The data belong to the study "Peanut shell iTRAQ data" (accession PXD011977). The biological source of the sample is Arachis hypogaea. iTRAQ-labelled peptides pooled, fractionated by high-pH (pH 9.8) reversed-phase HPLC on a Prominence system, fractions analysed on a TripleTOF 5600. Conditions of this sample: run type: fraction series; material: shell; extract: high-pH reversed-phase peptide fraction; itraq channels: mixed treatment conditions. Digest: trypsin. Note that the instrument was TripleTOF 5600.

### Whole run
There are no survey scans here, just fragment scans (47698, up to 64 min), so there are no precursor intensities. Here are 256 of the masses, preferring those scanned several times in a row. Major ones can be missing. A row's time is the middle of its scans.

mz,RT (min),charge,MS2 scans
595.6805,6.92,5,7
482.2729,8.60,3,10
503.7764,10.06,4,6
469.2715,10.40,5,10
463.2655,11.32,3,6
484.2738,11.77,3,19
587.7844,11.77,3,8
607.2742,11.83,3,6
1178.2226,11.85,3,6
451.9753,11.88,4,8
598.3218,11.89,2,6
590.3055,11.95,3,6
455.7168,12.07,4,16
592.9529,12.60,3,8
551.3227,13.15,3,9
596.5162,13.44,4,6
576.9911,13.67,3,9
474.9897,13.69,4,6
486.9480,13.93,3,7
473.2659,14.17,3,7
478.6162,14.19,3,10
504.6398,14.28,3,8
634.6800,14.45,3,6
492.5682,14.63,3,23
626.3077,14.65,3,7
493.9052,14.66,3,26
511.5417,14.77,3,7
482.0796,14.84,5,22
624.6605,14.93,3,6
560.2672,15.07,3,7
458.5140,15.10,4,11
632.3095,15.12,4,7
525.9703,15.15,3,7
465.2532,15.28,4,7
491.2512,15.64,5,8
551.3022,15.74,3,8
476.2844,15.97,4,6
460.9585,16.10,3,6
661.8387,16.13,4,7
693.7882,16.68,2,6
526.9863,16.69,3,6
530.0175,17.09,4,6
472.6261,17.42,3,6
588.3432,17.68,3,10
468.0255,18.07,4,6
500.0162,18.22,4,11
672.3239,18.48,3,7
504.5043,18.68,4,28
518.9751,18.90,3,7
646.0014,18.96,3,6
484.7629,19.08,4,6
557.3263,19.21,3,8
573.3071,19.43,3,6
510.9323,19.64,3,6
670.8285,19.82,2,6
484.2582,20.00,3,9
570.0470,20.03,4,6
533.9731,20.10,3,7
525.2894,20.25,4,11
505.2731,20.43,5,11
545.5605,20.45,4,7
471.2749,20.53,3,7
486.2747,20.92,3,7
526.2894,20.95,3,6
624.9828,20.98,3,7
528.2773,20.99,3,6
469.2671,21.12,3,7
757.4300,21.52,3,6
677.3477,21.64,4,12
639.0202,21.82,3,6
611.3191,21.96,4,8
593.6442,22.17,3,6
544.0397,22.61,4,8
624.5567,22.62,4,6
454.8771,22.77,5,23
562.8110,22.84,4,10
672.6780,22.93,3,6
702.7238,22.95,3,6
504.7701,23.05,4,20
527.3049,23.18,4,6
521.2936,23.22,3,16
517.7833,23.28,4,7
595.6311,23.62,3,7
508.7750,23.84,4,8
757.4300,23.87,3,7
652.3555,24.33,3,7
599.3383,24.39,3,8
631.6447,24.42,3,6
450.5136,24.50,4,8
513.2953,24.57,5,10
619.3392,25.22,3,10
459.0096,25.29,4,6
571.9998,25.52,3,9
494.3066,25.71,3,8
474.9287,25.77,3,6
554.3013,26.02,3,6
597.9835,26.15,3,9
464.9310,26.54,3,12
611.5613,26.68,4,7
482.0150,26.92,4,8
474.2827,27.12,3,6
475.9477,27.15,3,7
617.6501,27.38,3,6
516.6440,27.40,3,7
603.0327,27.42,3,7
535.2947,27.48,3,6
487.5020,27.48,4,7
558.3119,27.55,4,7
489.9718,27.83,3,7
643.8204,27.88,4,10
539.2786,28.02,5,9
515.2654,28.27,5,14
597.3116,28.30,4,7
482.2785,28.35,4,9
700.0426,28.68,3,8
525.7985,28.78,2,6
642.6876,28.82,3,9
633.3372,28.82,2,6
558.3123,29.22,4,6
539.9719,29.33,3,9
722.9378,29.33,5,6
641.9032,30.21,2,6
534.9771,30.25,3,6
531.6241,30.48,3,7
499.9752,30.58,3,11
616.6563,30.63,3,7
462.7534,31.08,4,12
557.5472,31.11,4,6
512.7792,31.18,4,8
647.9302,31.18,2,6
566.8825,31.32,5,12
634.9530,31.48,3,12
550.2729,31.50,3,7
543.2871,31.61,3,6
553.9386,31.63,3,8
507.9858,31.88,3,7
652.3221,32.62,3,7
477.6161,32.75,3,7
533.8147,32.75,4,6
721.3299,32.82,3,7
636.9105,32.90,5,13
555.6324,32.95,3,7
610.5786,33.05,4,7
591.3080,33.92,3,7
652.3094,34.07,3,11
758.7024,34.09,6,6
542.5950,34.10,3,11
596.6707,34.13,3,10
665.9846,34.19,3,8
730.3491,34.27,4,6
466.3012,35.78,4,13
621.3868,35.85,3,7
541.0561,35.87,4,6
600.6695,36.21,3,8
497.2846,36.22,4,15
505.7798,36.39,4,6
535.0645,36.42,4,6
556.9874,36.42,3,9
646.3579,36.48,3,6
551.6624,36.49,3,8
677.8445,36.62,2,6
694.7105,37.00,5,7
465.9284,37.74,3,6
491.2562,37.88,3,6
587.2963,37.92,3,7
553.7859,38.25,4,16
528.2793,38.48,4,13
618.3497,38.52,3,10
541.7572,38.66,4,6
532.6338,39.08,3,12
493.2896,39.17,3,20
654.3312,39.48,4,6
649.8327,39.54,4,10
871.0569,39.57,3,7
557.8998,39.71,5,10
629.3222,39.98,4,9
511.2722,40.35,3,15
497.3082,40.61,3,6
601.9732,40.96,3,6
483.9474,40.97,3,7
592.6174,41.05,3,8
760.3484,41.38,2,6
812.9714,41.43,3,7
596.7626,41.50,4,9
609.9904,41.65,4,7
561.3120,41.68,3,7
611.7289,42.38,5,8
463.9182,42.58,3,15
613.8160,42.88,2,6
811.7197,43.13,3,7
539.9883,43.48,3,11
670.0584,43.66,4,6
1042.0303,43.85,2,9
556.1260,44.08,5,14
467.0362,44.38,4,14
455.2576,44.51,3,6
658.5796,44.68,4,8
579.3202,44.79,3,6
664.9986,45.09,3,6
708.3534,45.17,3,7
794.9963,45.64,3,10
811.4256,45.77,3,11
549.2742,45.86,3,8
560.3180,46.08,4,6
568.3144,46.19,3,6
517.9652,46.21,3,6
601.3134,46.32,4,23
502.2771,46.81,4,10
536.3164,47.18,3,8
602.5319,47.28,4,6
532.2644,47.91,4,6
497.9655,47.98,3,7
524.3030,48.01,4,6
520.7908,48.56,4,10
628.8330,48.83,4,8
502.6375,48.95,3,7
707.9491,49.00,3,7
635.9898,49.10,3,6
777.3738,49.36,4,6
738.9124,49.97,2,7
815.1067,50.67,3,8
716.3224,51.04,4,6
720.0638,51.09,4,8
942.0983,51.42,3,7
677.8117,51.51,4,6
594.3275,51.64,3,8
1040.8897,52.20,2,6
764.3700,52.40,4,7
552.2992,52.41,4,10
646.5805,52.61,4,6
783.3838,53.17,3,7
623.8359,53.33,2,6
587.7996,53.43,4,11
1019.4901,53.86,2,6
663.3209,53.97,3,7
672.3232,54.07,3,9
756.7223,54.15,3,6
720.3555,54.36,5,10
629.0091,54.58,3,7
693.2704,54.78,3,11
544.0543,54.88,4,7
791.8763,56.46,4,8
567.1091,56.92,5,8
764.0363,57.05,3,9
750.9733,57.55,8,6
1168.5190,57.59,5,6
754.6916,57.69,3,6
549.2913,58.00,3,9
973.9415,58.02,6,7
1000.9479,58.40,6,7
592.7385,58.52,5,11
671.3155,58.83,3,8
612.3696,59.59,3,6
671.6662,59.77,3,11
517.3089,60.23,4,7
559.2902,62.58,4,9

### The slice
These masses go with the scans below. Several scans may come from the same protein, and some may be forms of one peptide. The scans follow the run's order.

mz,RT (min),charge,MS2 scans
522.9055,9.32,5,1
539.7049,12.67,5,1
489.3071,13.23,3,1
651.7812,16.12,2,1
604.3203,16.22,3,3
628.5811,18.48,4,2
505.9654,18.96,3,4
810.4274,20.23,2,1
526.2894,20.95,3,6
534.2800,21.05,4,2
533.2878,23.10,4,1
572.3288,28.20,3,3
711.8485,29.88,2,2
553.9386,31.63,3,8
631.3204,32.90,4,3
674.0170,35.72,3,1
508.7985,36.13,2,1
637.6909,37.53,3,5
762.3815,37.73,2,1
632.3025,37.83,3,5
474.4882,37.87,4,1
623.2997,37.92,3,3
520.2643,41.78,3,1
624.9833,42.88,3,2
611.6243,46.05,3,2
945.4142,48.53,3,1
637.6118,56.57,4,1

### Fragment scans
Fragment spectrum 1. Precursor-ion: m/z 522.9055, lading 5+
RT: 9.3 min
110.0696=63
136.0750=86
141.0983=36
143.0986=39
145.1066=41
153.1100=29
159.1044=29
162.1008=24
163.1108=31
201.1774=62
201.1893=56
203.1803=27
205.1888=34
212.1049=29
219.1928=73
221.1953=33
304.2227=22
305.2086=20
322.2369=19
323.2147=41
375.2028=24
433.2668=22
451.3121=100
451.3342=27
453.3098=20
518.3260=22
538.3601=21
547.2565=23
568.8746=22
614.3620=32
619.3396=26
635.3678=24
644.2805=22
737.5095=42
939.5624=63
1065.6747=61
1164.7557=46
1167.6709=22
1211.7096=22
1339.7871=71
Fragment matches: no ion series assigned
Ranking: no peptide assigned

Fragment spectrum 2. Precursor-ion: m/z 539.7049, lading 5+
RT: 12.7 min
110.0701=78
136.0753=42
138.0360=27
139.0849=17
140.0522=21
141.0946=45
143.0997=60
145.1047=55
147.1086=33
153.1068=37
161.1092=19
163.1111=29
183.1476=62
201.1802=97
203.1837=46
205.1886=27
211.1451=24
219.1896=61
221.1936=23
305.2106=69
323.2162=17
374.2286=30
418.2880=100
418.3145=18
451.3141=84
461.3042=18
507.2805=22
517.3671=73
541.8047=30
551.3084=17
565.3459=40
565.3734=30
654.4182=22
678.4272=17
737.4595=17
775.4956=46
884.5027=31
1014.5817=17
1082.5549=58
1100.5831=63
Fragment matches:
* 451.31 = y1 +K(itraq8)
* 565.37 = y2 +N
* 678.43 = y3 +I
* 775.50 = y4 +P
* 418.29 = b1 +(itraq8)-I
* 517.37 = b2 +V
* 654.42 = b3 +H
* 884.50 = b5 +TE
* 507.28 = b6^2+ +E
* 1100.58 = b7 +S
* 737.46 = b4-H2O
* 1082.55 = b7-H2O
* 541.80 = b7-H2O^2+
* 183.15 = internal PI-CO
* 211.15 = internal PI
* 110.07 = H immonium
* 305.21 = whole tag
Ranking: {"(itraq8)-IVHTEESMAQGK(itraq8)PINK(itraq8)": "very high"}
Source protein: a variant or close relative of Glycine-rich protein (Ahy_A05g025637, A0A445D967)

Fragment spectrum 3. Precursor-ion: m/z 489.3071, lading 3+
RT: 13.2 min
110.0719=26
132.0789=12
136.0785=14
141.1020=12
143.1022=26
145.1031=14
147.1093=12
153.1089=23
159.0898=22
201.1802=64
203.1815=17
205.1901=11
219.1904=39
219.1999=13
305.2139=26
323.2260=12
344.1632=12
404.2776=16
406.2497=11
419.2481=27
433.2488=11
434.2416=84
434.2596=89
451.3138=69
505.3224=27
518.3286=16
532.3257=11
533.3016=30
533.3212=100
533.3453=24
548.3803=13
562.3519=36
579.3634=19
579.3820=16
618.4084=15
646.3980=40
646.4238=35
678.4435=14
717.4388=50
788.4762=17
Fragment matches:
* 451.31 = y1 +K(itraq8)
* 579.38 = y2 +Q
* 678.44 = y3 +V
* 434.26 = b1 +(itraq8)-E
* 533.32 = b2 +V
* 646.40 = b3 +I
* 717.44 = b4 +A
* 788.48 = b5 +A
* 562.35 = y2-NH3
* 406.25 = a1
* 505.32 = a2
* 618.41 = a3
* 305.21 = whole tag
Ranking: {"(itraq8)-EVIAAVQK(itraq8)": "very high"}
Source protein: Small ribosomal subunit protein uS5c (Ahy_B10g101078, A0A444WYM2)

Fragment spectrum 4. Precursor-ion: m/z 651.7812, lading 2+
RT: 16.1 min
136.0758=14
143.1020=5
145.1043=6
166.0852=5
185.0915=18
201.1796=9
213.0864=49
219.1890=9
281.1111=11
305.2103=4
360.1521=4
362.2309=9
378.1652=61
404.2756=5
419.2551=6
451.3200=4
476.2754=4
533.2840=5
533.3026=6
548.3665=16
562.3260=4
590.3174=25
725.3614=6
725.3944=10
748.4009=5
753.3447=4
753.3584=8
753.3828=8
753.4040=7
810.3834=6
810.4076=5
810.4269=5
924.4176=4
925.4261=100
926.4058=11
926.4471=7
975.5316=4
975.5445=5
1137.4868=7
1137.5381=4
Fragment matches:
* 166.09 = y1 +F
* 281.11 = y2 +D
* 378.17 = y3 +P
* 362.23 = b1 +(itraq8)-G
* 419.26 = b2 +G
* 476.28 = b3 +G
* 533.30 = b4 +G
* 590.32 = b5 +G
* 753.38 = b6 +Y
* 810.41 = b7 +G
* 925.43 = b8 +D
* 1137.49 = b10 +PD
* 360.15 = y3-H2O
* 562.33 = a5
* 725.39 = a6
* 185.09 = internal DP-CO
* 213.09 = internal DP
* 136.08 = Y immonium
* 305.21 = whole tag
Ranking: {"(itraq8)-GGGGGYGDPDF": "very high"}
Source protein: RRM domain-containing protein (Ahy_A04g021461, A0A445DKG9)

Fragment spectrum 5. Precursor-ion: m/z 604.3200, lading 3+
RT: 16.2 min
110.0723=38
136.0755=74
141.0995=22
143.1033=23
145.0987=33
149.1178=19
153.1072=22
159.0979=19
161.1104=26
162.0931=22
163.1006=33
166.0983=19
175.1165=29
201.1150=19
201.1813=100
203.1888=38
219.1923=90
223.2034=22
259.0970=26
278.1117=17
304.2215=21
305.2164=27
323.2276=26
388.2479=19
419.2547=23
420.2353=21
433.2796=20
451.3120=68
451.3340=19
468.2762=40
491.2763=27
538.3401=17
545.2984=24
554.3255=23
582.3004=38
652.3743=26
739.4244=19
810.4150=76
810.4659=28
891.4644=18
Fragment matches:
* 451.31 = y1 +K(itraq8)
* 538.34 = y2 +S
* 652.37 = y3 +N
* 739.42 = y4 +S
* 468.28 = b1 +(itraq8)-Y
* 582.30 = b2 +N
* 810.42 = b4 +ID
* 891.46 = b5-H2O
* 554.33 = a2
* 136.08 = Y immonium
Ranking: {"(itraq8)-YNIDVYSNSK(itraq8)": "very high"}
Source protein: Heat shock 70 kDa protein (Ahy_A01g004742, A0A445EWY8)

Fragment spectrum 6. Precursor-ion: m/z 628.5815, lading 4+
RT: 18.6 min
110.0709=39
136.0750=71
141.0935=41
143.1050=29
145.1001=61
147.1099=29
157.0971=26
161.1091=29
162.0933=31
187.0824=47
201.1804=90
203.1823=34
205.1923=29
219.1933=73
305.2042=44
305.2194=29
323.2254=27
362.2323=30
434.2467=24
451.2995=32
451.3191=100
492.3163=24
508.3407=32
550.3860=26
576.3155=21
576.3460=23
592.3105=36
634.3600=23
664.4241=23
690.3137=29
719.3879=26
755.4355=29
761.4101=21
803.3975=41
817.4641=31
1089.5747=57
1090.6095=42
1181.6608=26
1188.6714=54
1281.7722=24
Fragment matches: no ion series assigned
Ranking: not identified

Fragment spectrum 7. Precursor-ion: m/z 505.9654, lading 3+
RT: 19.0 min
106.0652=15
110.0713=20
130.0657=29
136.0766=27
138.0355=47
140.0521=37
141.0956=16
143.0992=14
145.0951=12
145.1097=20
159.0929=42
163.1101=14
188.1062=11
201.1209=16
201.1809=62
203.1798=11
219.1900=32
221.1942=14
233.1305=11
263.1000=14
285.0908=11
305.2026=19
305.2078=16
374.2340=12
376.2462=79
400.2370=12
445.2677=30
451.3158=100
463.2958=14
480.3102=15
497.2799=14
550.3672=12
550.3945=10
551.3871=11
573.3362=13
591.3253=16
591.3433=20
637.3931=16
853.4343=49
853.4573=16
Fragment matches:
* 451.32 = y1 +K(itraq8)
* 550.39 = y2 +V
* 376.25 = b1 +(itraq8)-A
* 463.30 = b2 +S
* 591.34 = b3 +Q
* 853.43 = b5 +FD
* 445.27 = b2-H2O
* 573.34 = b3-H2O
* 305.21 = whole tag
Ranking: {"(itraq8)-ASQFDLVK(itraq8)": "very high"}
Source protein: N-acyl-aliphatic-L-amino acid amidohydrolase (Ahy_A04g018980, A0A445DF26)

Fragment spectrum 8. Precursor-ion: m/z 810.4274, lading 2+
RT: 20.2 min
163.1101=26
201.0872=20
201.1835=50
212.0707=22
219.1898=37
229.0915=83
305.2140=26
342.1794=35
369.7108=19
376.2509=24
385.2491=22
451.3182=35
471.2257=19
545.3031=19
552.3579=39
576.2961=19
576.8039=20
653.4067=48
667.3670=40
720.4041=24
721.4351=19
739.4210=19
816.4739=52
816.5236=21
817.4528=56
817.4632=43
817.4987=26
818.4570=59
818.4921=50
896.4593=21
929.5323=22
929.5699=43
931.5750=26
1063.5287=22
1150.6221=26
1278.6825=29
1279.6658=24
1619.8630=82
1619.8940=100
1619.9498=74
Fragment matches:
* 451.32 = y1 +K(itraq8)
* 552.36 = y2 +T
* 653.41 = y3 +T
* 816.47 = y4 +Y
* 929.57 = y5 +I
* 1278.68 = y8 +EGY
* 229.09 = b2 +NN
* 342.18 = b3 +L
* 471.23 = b4 +E
* 212.07 = b2-NH3
* 1619.86 = p
* 305.21 = whole tag
* 817.46 = y4 13C
* 1279.67 = y8 13C
Ranking: {"NNLEGYIYTTK(itraq8)": "very high"}
Source protein: Heat shock 70 kDa protein 17 (Ahy_B04g069022, A0A444ZBH3)

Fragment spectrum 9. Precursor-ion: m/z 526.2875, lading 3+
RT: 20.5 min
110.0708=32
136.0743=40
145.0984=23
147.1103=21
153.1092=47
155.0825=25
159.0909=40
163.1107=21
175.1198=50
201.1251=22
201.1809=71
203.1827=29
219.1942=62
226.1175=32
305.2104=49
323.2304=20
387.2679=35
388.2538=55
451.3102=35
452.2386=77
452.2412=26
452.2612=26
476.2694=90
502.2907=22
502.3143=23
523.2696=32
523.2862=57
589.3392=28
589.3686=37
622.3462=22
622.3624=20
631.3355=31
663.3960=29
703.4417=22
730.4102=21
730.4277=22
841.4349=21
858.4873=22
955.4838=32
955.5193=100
Fragment matches:
* 175.12 = y1 +R
* 387.27 = y3 +IV
* 502.29 = y4 +D
* 631.34 = y5 +E
* 730.41 = y6 +V
* 858.49 = y7 +Q
* 955.52 = y8 +P
* 452.24 = b1 +(itraq8)-M(ox)
* 523.29 = b2 +A
* 622.35 = b3 +V
* 841.43 = y7-NH3
* 305.21 = whole tag
Ranking: {"(itraq8)-M(ox)AVPQVEDIVR": "very high"}
Source protein: Pyruvate dehydrogenase E1 component subunit beta (Ahy_A09g045115, A0A445BLL2)

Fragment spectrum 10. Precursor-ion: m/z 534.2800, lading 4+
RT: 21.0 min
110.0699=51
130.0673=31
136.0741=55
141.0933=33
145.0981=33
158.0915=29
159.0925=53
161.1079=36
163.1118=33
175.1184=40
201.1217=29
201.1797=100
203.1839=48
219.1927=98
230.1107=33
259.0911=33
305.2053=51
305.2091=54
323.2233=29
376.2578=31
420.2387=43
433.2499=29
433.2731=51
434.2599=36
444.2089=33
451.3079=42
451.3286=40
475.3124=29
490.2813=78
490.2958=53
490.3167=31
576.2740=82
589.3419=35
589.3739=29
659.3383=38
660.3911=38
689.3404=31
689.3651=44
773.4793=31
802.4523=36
Fragment matches:
* 175.12 = y1 +R
* 576.27 = y5
* 689.37 = y6 +L
* 802.45 = y7 +L
* 433.27 = b1 +(itraq8)-Q
* 490.30 = b2 +G
* 589.37 = b3 +V
* 660.39 = b4 +A
* 773.48 = b5 +I
* 158.09 = y1-NH3
* 444.21 = y4-NH3
* 305.21 = whole tag
Ranking: {"(itraq8)-QGVAITQENSLLDNTAR": "very high"}
Source protein: Glucose-6-phosphate isomerase (Ahy_A08g038524, A0A445BTQ1)

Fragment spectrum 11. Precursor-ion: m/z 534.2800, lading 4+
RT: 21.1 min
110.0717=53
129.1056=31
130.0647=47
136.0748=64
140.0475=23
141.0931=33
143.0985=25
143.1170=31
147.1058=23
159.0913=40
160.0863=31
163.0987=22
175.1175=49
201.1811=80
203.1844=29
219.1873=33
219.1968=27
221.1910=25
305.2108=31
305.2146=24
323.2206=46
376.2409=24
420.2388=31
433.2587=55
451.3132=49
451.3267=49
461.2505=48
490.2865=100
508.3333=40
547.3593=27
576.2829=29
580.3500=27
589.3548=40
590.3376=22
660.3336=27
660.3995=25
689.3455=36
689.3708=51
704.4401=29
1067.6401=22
Same precursor as scan 10 and at about the same time. Shared peaks include scan 10's b2, b4, y1 and y5.
Fragment matches:
* 175.12 = y1 +R
* 461.25 = y4 +NTA
* 576.28 = y5 +D
* 689.35 = y6 +L
* 433.26 = b1 +(itraq8)-Q
* 490.29 = b2 +G
* 589.35 = b3 +V
* 660.40 = b4 +A
* 305.21 = whole tag
Ranking: {"(itraq8)-QGVAITQENSLLDNTAR": "very high"}
Source protein: Glucose-6-phosphate isomerase (Ahy_A08g038524, A0A445BTQ1)

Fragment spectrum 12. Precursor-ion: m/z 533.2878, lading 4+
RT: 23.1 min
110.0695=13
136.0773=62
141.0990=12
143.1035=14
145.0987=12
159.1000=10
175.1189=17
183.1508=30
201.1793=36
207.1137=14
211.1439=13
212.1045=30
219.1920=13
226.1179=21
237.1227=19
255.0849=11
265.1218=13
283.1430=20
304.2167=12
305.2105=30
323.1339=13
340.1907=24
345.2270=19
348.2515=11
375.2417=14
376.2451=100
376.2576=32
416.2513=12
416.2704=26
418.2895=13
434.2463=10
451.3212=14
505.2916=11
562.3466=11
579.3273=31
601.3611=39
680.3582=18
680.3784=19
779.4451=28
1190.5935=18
Fragment matches:
* 175.12 = y1 +R
* 345.23 = y3 +GL
* 416.27 = y4 +A
* 579.33 = y5 +Y
* 680.38 = y6 +T
* 779.45 = y7 +V
* 1190.59 = y11
* 376.25 = b1 +(itraq8)-A
* 601.36 = b3 +PQ
* 348.25 = a1
* 183.15 = internal PI-CO
* 211.14 = internal PI
* 212.10 = internal PN
* 226.12 = internal PQ
* 237.12 = internal TY-CO
* 265.12 = internal TY
* 283.14 = internal PNA
* 340.19 = internal PIE
* 136.08 = Y immonium
* 305.21 = whole tag
Ranking: {"(itraq8)-APQPIEPNAEVTYAGLR": "very high"}
Source protein: Glycine-rich protein (Ahy_A05g025637, A0A445D967)

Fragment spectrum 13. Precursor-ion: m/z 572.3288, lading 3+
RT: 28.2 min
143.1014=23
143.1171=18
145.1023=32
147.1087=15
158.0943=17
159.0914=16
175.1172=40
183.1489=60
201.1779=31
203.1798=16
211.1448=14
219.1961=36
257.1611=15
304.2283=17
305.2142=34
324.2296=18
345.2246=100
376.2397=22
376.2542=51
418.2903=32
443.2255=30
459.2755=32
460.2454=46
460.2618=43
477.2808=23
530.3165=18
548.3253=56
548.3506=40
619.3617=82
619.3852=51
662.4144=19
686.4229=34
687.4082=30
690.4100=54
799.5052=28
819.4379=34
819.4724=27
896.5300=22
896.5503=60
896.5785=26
Fragment matches:
* 175.12 = y1 +R
* 345.22 = y3 +AV
* 460.25 = y4 +N(deam)
* 686.42 = y6 +LL
* 799.51 = y7 +L
* 896.55 = y8 +P
* 376.25 = b1 +(itraq8)-A
* 477.28 = b2 +T
* 548.33 = b3 +A
* 619.36 = b4 +A
* 690.41 = b5 +A
* 819.44 = b6 +E
* 158.09 = y1-NH3
* 257.16 = y2-NH3
* 443.23 = y4-NH3
* 459.28 = b2-H2O
* 530.32 = b3-H2O
* 662.41 = a5
* 183.15 = internal PL-CO
* 211.14 = internal PL
* 324.23 = internal PLL
* 305.21 = whole tag
Ranking: {"(itraq8)-ATAAAEPLLLN(deam)AVR": "very high"}
Source protein: Uroporphyrinogen decarboxylase (Ahy_B07g088154, A0A444YDT6)

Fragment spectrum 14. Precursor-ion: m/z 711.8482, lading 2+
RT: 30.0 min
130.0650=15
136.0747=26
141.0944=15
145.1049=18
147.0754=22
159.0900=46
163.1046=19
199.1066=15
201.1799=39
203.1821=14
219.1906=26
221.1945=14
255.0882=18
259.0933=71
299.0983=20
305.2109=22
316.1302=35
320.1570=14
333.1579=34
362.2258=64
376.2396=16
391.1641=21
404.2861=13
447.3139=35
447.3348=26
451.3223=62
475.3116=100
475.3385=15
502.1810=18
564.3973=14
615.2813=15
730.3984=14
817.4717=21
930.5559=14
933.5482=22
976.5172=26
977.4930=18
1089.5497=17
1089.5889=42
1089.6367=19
Fragment matches:
* 147.08 = y1 +Q
* 333.16 = y2 +W
* 362.23 = b1 +(itraq8)-G
* 475.31 = b2 +I
* 976.52 = b6
* 1089.59 = b7 +L
* 316.13 = y2-NH3
* 447.31 = a2
* 615.28 = internal PM(ox)EQL
* 159.09 = W immonium
* 305.21 = whole tag
Ranking: {"(itraq8)-GIPM(ox)EQLWQ isolated at M+1": "high"}
Source protein: Small ribosomal subunit protein uS5c (Ahy_B10g101078, A0A444WYM2)

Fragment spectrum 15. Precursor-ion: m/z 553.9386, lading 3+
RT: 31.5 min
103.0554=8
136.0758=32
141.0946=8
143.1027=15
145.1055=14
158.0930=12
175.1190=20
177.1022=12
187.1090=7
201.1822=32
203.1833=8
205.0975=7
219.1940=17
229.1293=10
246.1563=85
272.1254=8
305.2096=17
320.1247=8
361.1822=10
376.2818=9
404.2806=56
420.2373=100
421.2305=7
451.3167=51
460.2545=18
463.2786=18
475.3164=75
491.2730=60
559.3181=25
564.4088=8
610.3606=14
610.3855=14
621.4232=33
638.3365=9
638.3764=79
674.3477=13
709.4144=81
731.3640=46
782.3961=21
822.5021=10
Fragment matches:
* 175.12 = y1 +R
* 246.16 = y2 +A
* 361.18 = y3 +D
* 460.25 = y4 +V
* 559.32 = y5 +V
* 674.35 = y6 +D
* 731.36 = y7 +G
* 420.24 = b1 +(itraq8)-D
* 491.27 = b2 +A
* 638.34 = b3 +F
* 782.40 = b5 +SG
* 158.09 = y1-NH3
* 229.13 = y2-NH3
* 463.28 = a2
* 610.36 = a3
* 177.10 = internal GF-CO
* 205.10 = internal GF
* 272.13 = internal GDV
* 320.12 = internal FGD
* 305.21 = whole tag
Ranking: {"(itraq8)-DAFSGFGDVVDAR": "very high"}
Source protein: RRM domain-containing protein (Ahy_A04g021461, A0A445DKG9)
Probable second peptide in the scan: (itraq8)-VAYALSQGLK(itraq8) (3+), giving y1 451.32, b2 475.32, y2 564.41, y3 621.42, b3 638.38, b4 709.41, b5 822.50

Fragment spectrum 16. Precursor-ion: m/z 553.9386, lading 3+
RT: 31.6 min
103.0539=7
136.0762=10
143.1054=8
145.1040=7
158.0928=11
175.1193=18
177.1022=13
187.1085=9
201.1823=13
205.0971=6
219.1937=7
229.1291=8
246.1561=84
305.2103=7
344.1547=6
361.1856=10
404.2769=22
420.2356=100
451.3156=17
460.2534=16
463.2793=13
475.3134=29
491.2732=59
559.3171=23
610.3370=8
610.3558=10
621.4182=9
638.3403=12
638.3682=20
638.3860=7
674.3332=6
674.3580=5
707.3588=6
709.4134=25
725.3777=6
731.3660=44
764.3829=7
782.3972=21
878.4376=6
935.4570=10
The same precursor as scan 15 and at about the same time. The peaks in common include scan 15's b5, y1, y2, y3, y4, y5, y6 and y7.
Fragment matches:
* 175.12 = y1 +R
* 246.16 = y2 +A
* 361.19 = y3 +D
* 460.25 = y4 +V
* 559.32 = y5 +V
* 674.36 = y6 +D
* 731.37 = y7 +G
* 878.44 = y8 +F
* 935.46 = y9 +G
* 420.24 = b1 +(itraq8)-D
* 491.27 = b2 +A
* 638.34 = b3 +F
* 725.38 = b4 +S
* 782.40 = b5 +G
* 158.09 = y1-NH3
* 229.13 = y2-NH3
* 344.15 = y3-NH3
* 707.36 = b4-H2O
* 764.38 = b5-H2O
* 463.28 = a2
* 610.36 = a3
* 177.10 = internal GF-CO
* 205.10 = internal GF
* 305.21 = whole tag
Ranking: {"(itraq8)-DAFSGFGDVVDAR": "very high"}
Source protein: RRM domain-containing protein (Ahy_A04g021461, A0A445DKG9)

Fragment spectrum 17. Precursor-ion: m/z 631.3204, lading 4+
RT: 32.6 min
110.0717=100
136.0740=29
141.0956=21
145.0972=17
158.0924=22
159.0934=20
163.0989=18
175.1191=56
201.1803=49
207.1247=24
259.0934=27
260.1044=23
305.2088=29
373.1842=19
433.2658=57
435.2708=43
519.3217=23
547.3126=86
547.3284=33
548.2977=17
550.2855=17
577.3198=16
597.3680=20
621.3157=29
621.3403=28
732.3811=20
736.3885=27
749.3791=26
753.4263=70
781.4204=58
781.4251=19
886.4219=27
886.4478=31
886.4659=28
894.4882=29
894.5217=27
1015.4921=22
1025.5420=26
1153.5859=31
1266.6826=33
Fragment matches:
* 175.12 = y1 +R
* 435.27 = y3 +FL
* 550.29 = y4 +D
* 621.34 = y5 +A
* 749.38 = y6 +Q
* 886.45 = y7 +H
* 1015.49 = y8 +E
* 433.27 = b1 +(itraq8)-Q
* 547.31 = b2 +N
* 781.43 = b4 +PH
* 894.52 = b5 +L
* 1025.54 = b6 +M
* 1153.59 = b7 +Q
* 577.32 = b7^2+
* 1266.68 = b8 +L
* 158.09 = y1-NH3
* 732.38 = y6-NH3
* 519.32 = a2
* 753.43 = a4
* 260.10 = internal MQ
* 373.18 = internal LMQ
* 110.07 = H immonium
* 305.21 = whole tag
Ranking: {"(itraq8)-QNPHLMQLIQEHQADFLR": "very high"}
Source protein: DNA repair protein RAD23 (Ahy_A04g017094, A0A445D9W3)

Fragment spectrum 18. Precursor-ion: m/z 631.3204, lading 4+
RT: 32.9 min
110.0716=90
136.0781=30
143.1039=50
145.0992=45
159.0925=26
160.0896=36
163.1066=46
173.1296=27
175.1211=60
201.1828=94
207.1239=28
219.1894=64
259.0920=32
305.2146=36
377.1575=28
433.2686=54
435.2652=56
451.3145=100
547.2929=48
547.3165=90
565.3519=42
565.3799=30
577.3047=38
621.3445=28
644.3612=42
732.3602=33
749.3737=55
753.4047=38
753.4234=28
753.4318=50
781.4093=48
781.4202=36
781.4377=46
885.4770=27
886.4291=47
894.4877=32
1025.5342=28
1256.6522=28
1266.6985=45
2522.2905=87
The same precursor as scan 17 and at about the same time. Recurring here: scan 17's b4, b6, b8, y1, y3, y5, y6 and y7.
Fragment matches:
* 175.12 = y1 +R
* 435.27 = y3 +FL
* 621.34 = y5 +AD
* 749.37 = y6 +Q
* 886.43 = y7 +H
* 1256.65 = y10 +IQE
* 433.27 = b1 +(itraq8)-Q
* 547.32 = b2 +N
* 644.36 = b3 +P
* 781.42 = b4 +H
* 894.49 = b5 +L
* 1025.53 = b6 +M
* 577.30 = b7^2+ +Q
* 1266.70 = b8 +L
* 732.36 = y6-NH3
* 753.42 = a4
* 2522.29 = p
* 110.07 = H immonium
* 305.21 = whole tag
Ranking: {"(itraq8)-QNPHLMQLIQEHQADFLR": "very high"}
Source protein: DNA repair protein RAD23 (Ahy_A04g017094, A0A445D9W3)

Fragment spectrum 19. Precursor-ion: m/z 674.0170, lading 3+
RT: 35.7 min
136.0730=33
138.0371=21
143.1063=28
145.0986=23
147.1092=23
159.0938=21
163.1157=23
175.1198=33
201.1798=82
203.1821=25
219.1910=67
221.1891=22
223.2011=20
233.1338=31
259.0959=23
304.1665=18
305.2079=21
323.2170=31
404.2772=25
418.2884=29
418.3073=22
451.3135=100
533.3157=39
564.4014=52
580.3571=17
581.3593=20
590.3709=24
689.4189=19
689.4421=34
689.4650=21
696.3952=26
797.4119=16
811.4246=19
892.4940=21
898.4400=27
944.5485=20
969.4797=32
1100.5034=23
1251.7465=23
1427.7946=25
Fragment matches:
* 451.31 = y1 +K(itraq8)
* 564.40 = y2 +L
* 418.29 = b1 +(itraq8)-L
* 581.36 = b2 +Y
* 696.40 = b3 +D
* 811.42 = b4 +N(deam)
* 898.44 = b5 +S
* 969.48 = b6 +A
* 1100.50 = b7 +M
* 136.07 = Y immonium
* 305.21 = whole tag
Ranking: {"(itraq8)-LYDN(deam)SAMENLLK(itraq8)": "very high"}
Source protein: N-acyl-aliphatic-L-amino acid amidohydrolase (Ahy_A04g018980, A0A445DF26)

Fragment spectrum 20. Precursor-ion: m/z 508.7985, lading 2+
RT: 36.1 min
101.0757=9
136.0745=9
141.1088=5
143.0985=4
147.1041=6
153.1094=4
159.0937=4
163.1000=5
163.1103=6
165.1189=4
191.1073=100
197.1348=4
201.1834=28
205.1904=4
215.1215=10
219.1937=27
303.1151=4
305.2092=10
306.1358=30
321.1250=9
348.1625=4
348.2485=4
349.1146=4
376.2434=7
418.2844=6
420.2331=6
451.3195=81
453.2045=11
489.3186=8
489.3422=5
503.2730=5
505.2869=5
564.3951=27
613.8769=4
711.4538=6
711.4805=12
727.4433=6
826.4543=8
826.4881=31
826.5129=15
Fragment matches:
* 191.11 = y2 +TA
* 418.28 = b1 +(itraq8)-L
* 727.44 = b4 +PPD
* 826.49 = b5 +V
* 305.21 = whole tag
Ranking: {"(itraq8)-LPPDVTA": "low"}
Source protein: Uncharacterized protein (Ahy_A07g031747, A0A445C4U3), if the peptide is right

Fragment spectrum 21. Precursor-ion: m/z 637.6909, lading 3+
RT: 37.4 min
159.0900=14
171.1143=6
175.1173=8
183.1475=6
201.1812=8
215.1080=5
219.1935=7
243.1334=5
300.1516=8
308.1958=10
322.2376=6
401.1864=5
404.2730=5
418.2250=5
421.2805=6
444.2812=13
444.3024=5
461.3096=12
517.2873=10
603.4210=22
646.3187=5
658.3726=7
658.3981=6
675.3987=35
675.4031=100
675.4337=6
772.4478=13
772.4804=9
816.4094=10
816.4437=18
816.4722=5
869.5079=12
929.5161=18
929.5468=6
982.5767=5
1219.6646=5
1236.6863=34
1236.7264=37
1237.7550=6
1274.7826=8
Fragment matches:
* 175.12 = y1 +R
* 418.23 = y3 +WG
* 517.29 = y4 +V
* 646.32 = y5 +E
* 816.44 = y7 +GL
* 929.52 = y8 +I
* 1236.73 = y11 +PPI
* 461.31 = b1 +(itraq8)-R
* 675.40 = b3 +VD
* 772.45 = b4 +P
* 869.51 = b5 +P
* 982.58 = b6 +I
* 215.11 = y2-NH3
* 401.19 = y3-NH3
* 1219.66 = y11-NH3
* 658.37 = b3-NH3
* 171.11 = internal IG
* 243.13 = internal LE
* 300.15 = internal GLE
* 308.20 = internal PPI
* 421.28 = internal PPII
* 159.09 = W immonium
Ranking: {"(itraq8)-RVDPPIIGLEVWGR": "very high"}
Source protein: Dihydroorotate dehydrogenase (quinone), mitochondrial (Ahy_B09g099659, A0A444XUE9)

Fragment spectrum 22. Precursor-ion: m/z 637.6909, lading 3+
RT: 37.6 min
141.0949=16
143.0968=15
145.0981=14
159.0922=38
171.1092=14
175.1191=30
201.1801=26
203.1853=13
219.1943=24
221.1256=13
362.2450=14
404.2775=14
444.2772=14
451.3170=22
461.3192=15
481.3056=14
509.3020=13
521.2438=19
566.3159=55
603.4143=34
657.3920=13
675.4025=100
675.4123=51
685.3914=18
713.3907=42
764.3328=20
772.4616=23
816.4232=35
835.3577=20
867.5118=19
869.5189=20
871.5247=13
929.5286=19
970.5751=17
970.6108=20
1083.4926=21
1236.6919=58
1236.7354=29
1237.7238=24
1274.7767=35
The same precursor as scan 21 and at about the same time. The peaks in common include that scan's b1, b3, b4, b5, y1 and y8.
Fragment matches:
* 175.12 = y1 +R
* 816.42 = y7
* 929.53 = y8 +I
* 1236.69 = y11 +PPI
* 461.32 = b1 +(itraq8)-R
* 675.41 = b3 +VD
* 772.46 = b4 +P
* 869.52 = b5 +P
* 657.39 = b3-H2O
* 159.09 = W immonium
Ranking: {"(itraq8)-RVDPPIIGLEVWGR": "very high"}
Source protein: Dihydroorotate dehydrogenase (quinone), mitochondrial (Ahy_B09g099659, A0A444XUE9)

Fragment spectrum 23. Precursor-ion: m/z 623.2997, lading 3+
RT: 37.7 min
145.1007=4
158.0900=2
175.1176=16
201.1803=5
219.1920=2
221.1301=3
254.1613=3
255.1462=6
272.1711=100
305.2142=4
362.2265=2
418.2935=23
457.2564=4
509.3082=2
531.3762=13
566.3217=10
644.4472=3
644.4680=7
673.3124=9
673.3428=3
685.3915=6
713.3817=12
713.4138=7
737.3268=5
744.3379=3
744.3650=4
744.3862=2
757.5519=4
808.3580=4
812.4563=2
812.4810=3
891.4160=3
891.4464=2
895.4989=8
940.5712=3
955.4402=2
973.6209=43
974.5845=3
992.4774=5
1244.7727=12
Fragment matches:
* 175.12 = y1 +R
* 737.33 = y6
* 808.36 = y7 +A
* 955.44 = y8 +F
* 362.23 = b1 +(itraq8)-G
* 509.31 = b2 +F
* 566.32 = b3 +G
* 713.38 = b4 +F
* 812.46 = b5 +V
* 158.09 = y1-NH3
* 457.26 = y4-CH4SO
* 744.37 = y7-CH4SO
* 891.42 = y8-CH4SO
* 992.48 = y9-CH4SO
* 895.50 = b6-H2O
* 685.39 = a4
* 305.21 = whole tag
Ranking: {"(itraq8)-GFGFVTFASEQAM(ox)R": "very high"}
Source protein: RRM domain-containing protein (Ahy_B03g068103, A0A445A903)

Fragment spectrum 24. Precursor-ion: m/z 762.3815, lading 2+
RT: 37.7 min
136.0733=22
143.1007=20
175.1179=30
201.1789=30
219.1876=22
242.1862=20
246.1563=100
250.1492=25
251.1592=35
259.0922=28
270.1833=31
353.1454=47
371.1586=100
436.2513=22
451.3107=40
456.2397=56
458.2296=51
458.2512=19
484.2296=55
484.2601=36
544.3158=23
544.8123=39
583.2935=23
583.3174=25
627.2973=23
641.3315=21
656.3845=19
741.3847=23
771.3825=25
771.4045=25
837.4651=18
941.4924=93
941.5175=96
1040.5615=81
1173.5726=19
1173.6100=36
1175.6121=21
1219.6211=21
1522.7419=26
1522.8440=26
Fragment matches: no ion series assigned
Ranking: no peptide assigned

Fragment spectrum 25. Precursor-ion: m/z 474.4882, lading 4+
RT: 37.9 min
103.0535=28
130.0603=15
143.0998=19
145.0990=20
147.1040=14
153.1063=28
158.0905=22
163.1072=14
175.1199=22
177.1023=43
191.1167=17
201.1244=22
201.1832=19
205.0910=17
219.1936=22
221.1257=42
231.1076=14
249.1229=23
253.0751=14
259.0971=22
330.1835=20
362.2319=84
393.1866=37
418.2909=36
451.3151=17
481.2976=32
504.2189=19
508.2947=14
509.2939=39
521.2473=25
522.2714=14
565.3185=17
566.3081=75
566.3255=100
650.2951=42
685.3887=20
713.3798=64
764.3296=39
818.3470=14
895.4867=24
Fragment matches:
* 175.12 = y1 +R
* 393.19 = y3 +SM
* 521.25 = y4 +Q
* 650.30 = y5 +E
* 764.33 = y6 +N
* 362.23 = b1 +(itraq8)-G
* 509.29 = b2 +F
* 566.33 = b3 +G
* 713.38 = b4 +F
* 158.09 = y1-NH3
* 504.22 = y4-NH3
* 818.35 = y7-NH3
* 895.49 = b6-H2O
* 481.30 = a2
* 685.39 = a4
* 201.12 = internal VT
* 221.13 = internal TF-CO
* 231.11 = internal TF-H2O
* 249.12 = internal TF
Ranking: {"(itraq8)-GFGFVTFANEQSMR": "very high"}
Source protein: a variant or close relative of RRM domain-containing protein (Ahy_B03g068103, A0A445A903)

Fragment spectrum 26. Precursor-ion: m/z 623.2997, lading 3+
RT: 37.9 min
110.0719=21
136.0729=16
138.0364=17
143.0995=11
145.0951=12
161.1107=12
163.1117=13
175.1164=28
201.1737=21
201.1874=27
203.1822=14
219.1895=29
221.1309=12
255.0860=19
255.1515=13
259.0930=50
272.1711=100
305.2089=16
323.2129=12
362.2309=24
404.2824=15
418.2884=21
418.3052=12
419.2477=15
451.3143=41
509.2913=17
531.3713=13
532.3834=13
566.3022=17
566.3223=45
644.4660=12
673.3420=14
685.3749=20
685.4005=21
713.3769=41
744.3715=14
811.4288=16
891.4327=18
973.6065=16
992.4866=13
The same precursor as scan 23 and at about the same time. Recurring here: that scan's b1, b3, b4 and y1.
Fragment matches:
* 175.12 = y1 +R
* 362.23 = b1 +(itraq8)-G
* 509.29 = b2 +F
* 566.32 = b3 +G
* 713.38 = b4 +F
* 305.21 = whole tag
Ranking: {"(itraq8)-GFGFVTFASEQAM(ox)R": "high"}
Source protein: RRM domain-containing protein (Ahy_B03g068103, A0A445A903)

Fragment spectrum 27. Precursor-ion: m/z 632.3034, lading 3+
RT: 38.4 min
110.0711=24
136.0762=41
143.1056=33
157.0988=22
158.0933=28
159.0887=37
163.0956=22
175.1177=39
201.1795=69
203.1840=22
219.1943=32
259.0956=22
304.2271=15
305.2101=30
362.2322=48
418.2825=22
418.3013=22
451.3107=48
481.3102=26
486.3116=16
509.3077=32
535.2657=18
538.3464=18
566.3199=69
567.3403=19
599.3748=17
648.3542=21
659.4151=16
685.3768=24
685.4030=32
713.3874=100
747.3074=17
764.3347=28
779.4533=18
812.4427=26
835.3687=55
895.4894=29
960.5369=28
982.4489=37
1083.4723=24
The same neutral mass as scan 25, at another charge and at about the same time. Shared peaks include that scan's b1, b3, b4, y1 and y6.
Fragment matches:
* 175.12 = y1 +R
* 764.33 = y6
* 835.37 = y7 +A
* 982.45 = y8 +F
* 1083.47 = y9 +T
* 362.23 = b1 +(itraq8)-G
* 509.31 = b2 +F
* 566.32 = b3 +G
* 713.39 = b4 +F
* 812.44 = b5 +V
* 158.09 = y1-NH3
* 747.31 = y6-NH3
* 895.49 = b6-H2O
* 481.31 = a2
* 685.40 = a4
* 305.21 = whole tag
Ranking: {"(itraq8)-GFGFVTFANEQSMR": "very high"}
Source protein: a variant or close relative of RRM domain-containing protein (Ahy_B03g068103, A0A445A903)

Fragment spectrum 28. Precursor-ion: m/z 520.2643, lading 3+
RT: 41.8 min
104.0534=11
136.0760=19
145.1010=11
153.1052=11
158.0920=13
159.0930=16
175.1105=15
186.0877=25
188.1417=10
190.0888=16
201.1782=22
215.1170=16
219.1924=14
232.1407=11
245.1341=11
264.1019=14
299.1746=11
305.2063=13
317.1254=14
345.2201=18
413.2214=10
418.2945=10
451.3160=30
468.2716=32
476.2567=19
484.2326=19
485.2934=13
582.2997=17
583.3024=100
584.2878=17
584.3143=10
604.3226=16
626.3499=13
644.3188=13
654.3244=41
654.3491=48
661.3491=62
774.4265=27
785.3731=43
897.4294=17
Fragment matches:
* 232.14 = y2 +GR
* 345.22 = y3 +L
* 476.26 = y4 +M
* 604.32 = y5 +Q
* 661.35 = y6 +G
* 774.43 = y7 +L
* 468.27 = b1 +(itraq8)-Y
* 583.30 = b2 +D
* 654.35 = b3 +A
* 785.37 = b4 +M
* 158.09 = y1-NH3
* 215.12 = y2-NH3
* 644.32 = y6-NH3
* 626.35 = a3
* 186.09 = internal GQ
* 245.13 = internal ML
* 299.17 = internal LGQ
* 317.13 = internal GQM
* 104.05 = M immonium
* 136.08 = Y immonium
* 305.21 = whole tag
* 584.31 = b2 13C
Ranking: {"(itraq8)-YDAMLGQMLGR": "very high"}
Source protein: Uncharacterized protein (Ahy_A01g000950, A0A445ELN0)

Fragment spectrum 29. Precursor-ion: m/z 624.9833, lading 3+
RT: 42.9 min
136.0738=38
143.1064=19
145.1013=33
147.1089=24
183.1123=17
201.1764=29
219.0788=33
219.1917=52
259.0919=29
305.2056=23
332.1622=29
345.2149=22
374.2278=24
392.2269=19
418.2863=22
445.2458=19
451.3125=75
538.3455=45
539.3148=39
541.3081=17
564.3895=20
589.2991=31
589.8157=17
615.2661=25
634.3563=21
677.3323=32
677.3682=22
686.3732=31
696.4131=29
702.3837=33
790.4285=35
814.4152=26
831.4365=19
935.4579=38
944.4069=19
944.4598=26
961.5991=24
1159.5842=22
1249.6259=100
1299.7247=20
Fragment matches:
* 345.21 = y3 +LGR
* 589.30 = y5 +DE
* 702.38 = y6 +I
* 831.44 = y7 +E
* 539.31 = b2 +(itraq8)-SF
* 686.37 = b3 +F
* 814.42 = b4 +Q
Ranking: {"(itraq8)-SFFQEVEIDELGR": "very high"}
Source protein: Disease resistance protein (Ahy_Scaffold1g107342, A0A444WVG8)

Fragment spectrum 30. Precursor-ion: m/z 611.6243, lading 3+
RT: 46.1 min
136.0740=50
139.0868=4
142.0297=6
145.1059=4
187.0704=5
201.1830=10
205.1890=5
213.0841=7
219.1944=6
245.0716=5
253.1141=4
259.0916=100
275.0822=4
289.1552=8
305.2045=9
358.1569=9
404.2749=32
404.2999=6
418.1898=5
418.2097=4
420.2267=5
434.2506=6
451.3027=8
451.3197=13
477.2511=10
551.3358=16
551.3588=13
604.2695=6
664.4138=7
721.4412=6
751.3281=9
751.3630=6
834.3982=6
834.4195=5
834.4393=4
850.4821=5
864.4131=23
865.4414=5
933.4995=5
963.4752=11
Fragment matches:
* 253.11 = y2 +YA
* 404.27 = b1 +(itraq8)-V
* 551.34 = b2 +F
* 664.41 = b3 +L
* 721.44 = b4 +G
* 850.48 = b5 +E
* 358.16 = internal DEL
* 136.07 = Y immonium
* 305.20 = whole tag
Ranking: {"(itraq8)-VFLGEC(cam)NVDELYA": "very high"}
Source protein: Glucose-6-phosphate isomerase (Ahy_A08g038524, A0A445BTQ1)

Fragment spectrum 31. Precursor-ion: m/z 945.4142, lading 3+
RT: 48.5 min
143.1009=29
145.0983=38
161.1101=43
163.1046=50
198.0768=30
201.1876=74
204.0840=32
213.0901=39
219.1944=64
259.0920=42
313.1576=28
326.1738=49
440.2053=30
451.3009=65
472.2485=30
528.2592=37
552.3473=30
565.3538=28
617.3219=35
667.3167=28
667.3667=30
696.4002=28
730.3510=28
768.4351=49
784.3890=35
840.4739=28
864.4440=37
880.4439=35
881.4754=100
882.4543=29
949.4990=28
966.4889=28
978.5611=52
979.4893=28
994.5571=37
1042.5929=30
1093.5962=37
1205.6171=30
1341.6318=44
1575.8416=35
Fragment matches: no ion series assigned
Ranking: no reliable match

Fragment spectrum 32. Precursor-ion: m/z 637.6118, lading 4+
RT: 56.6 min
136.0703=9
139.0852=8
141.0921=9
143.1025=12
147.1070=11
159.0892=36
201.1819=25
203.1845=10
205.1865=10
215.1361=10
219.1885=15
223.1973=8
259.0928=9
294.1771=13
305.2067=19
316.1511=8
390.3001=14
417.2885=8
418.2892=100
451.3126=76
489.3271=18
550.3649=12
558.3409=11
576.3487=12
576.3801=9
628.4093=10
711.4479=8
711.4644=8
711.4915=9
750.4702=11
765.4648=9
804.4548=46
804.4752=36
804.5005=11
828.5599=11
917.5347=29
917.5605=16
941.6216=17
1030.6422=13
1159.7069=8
Fragment matches:
* 451.31 = y1 +K(itraq8)
* 550.36 = y2 +V
* 765.46 = y4 +SQ
* 489.33 = y6^2+ +IV
* 418.29 = b1 +(itraq8)-I
* 628.41 = b3 +PI
* 828.56 = b5 +TV
* 941.62 = b6 +L
* 711.46 = b4-H2O
* 390.30 = a1
* 215.14 = internal IT
* 159.09 = W immonium
* 305.21 = whole tag
Ranking: {"(itraq8)-IPITVLWVDDNIVSQVK(itraq8)": "very high"}
Source protein: Large ribosomal subunit protein uL3m (Ahy_A07g031051, A0A445C2R6)
Probable second peptide in the scan: (itraq8)-LASIDLIELWK(itraq8) (3+), giving b3 576.35, y3 750.47, b5 804.48, b6 917.53, b7 1030.64

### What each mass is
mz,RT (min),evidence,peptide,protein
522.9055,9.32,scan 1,unassigned,-
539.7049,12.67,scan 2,(itraq8)-IVHTEESMAQGK(itraq8)PINK(itraq8),a variant or close relative of Glycine-rich protein (A0A445D967)
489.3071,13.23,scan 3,(itraq8)-EVIAAVQK(itraq8),Small ribosomal subunit protein uS5c (A0A444WYM2)
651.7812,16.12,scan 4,(itraq8)-GGGGGYGDPDF,RRM domain-containing protein (A0A445DKG9)
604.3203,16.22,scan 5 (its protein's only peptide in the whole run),(itraq8)-YNIDVYSNSK(itraq8),Heat shock 70 kDa protein (A0A445EWY8) (rests on one peptide)
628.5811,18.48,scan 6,unassigned,-
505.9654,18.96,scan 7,(itraq8)-ASQFDLVK(itraq8),N-acyl-aliphatic-L-amino acid amidohydrolase (A0A445DF26)
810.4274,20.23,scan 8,NNLEGYIYTTK(itraq8),Heat shock 70 kDa protein 17 (A0A444ZBH3)
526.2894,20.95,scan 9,(itraq8)-M(ox)AVPQVEDIVR,Pyruvate dehydrogenase E1 component subunit beta (A0A445BLL2)
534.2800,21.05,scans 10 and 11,(itraq8)-QGVAITQENSLLDNTAR,Glucose-6-phosphate isomerase (A0A445BTQ1)
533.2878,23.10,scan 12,(itraq8)-APQPIEPNAEVTYAGLR,Glycine-rich protein (A0A445D967)
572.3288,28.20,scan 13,(itraq8)-ATAAAEPLLLN(deam)AVR,Uroporphyrinogen decarboxylase (A0A444YDT6)
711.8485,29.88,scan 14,(itraq8)-GIPM(ox)EQLWQ isolated at M+1,Small ribosomal subunit protein uS5c (A0A444WYM2)
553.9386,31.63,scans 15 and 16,(itraq8)-DAFSGFGDVVDAR,RRM domain-containing protein (A0A445DKG9)
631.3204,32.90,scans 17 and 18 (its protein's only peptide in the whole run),(itraq8)-QNPHLMQLIQEHQADFLR,DNA repair protein RAD23 (A0A445D9W3) (rests on one peptide)
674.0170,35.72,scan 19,(itraq8)-LYDN(deam)SAMENLLK(itraq8),N-acyl-aliphatic-L-amino acid amidohydrolase (A0A445DF26)
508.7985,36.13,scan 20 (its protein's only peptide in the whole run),(itraq8)-LPPDVTA (uncertain),"Uncharacterized protein (A0A445C4U3), if the peptide is right (rests on one peptide)"
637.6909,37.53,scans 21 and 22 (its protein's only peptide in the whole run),(itraq8)-RVDPPIIGLEVWGR,"Dihydroorotate dehydrogenase (quinone), mitochondrial (A0A444XUE9) (rests on one peptide)"
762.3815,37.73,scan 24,unassigned,-
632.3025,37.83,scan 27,(itraq8)-GFGFVTFANEQSMR,a variant or close relative of RRM domain-containing protein (A0A445A903)
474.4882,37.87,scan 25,(itraq8)-GFGFVTFANEQSMR,a variant or close relative of RRM domain-containing protein (A0A445A903)
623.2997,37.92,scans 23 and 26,(itraq8)-GFGFVTFASEQAM(ox)R,RRM domain-containing protein (A0A445A903)
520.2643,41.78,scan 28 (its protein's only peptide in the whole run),(itraq8)-YDAMLGQMLGR,Uncharacterized protein (A0A445ELN0) (rests on one peptide)
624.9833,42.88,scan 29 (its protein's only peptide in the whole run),(itraq8)-SFFQEVEIDELGR,Disease resistance protein (A0A444WVG8) (rests on one peptide)
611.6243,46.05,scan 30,(itraq8)-VFLGEC(cam)NVDELYA,Glucose-6-phosphate isomerase (A0A445BTQ1)
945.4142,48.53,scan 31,unassigned,-
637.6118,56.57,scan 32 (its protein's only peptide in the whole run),(itraq8)-IPITVLWVDDNIVSQVK(itraq8),Large ribosomal subunit protein uL3m (A0A445C2R6) (rests on one peptide)

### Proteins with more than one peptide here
- Scans 2 and 12: 2 peptides of Glycine-rich protein (Ahy_A05g025637, A0A445D967) or of its close relatives.
- Scans 3 and 14: 2 peptides of Small ribosomal subunit protein uS5c (Ahy_B10g101078, A0A444WYM2). These scans cover residues 193-200 and 297-305 of its 305 residues.
- Scans 4, 15 and 16: 2 peptides of RRM domain-containing protein (Ahy_A04g021461, A0A445DKG9). These scans cover residues 54-66 and 141-151 of its 151 residues.
- Scans 7 and 19: 2 peptides of N-acyl-aliphatic-L-amino acid amidohydrolase (Ahy_A04g018980, A0A445DF26). These scans cover residues 237-248 and 258-265 of its 456 residues.
- Scans 10, 11 and 30: 2 peptides of Glucose-6-phosphate isomerase (Ahy_A08g038524, A0A445BTQ1). These scans cover residues 823-839 and 1149-1161 of its 1161 residues.
- Scans 23, 25, 26 and 27: 2 peptides of RRM domain-containing protein (Ahy_B03g068103, A0A445A903) or of its close relatives.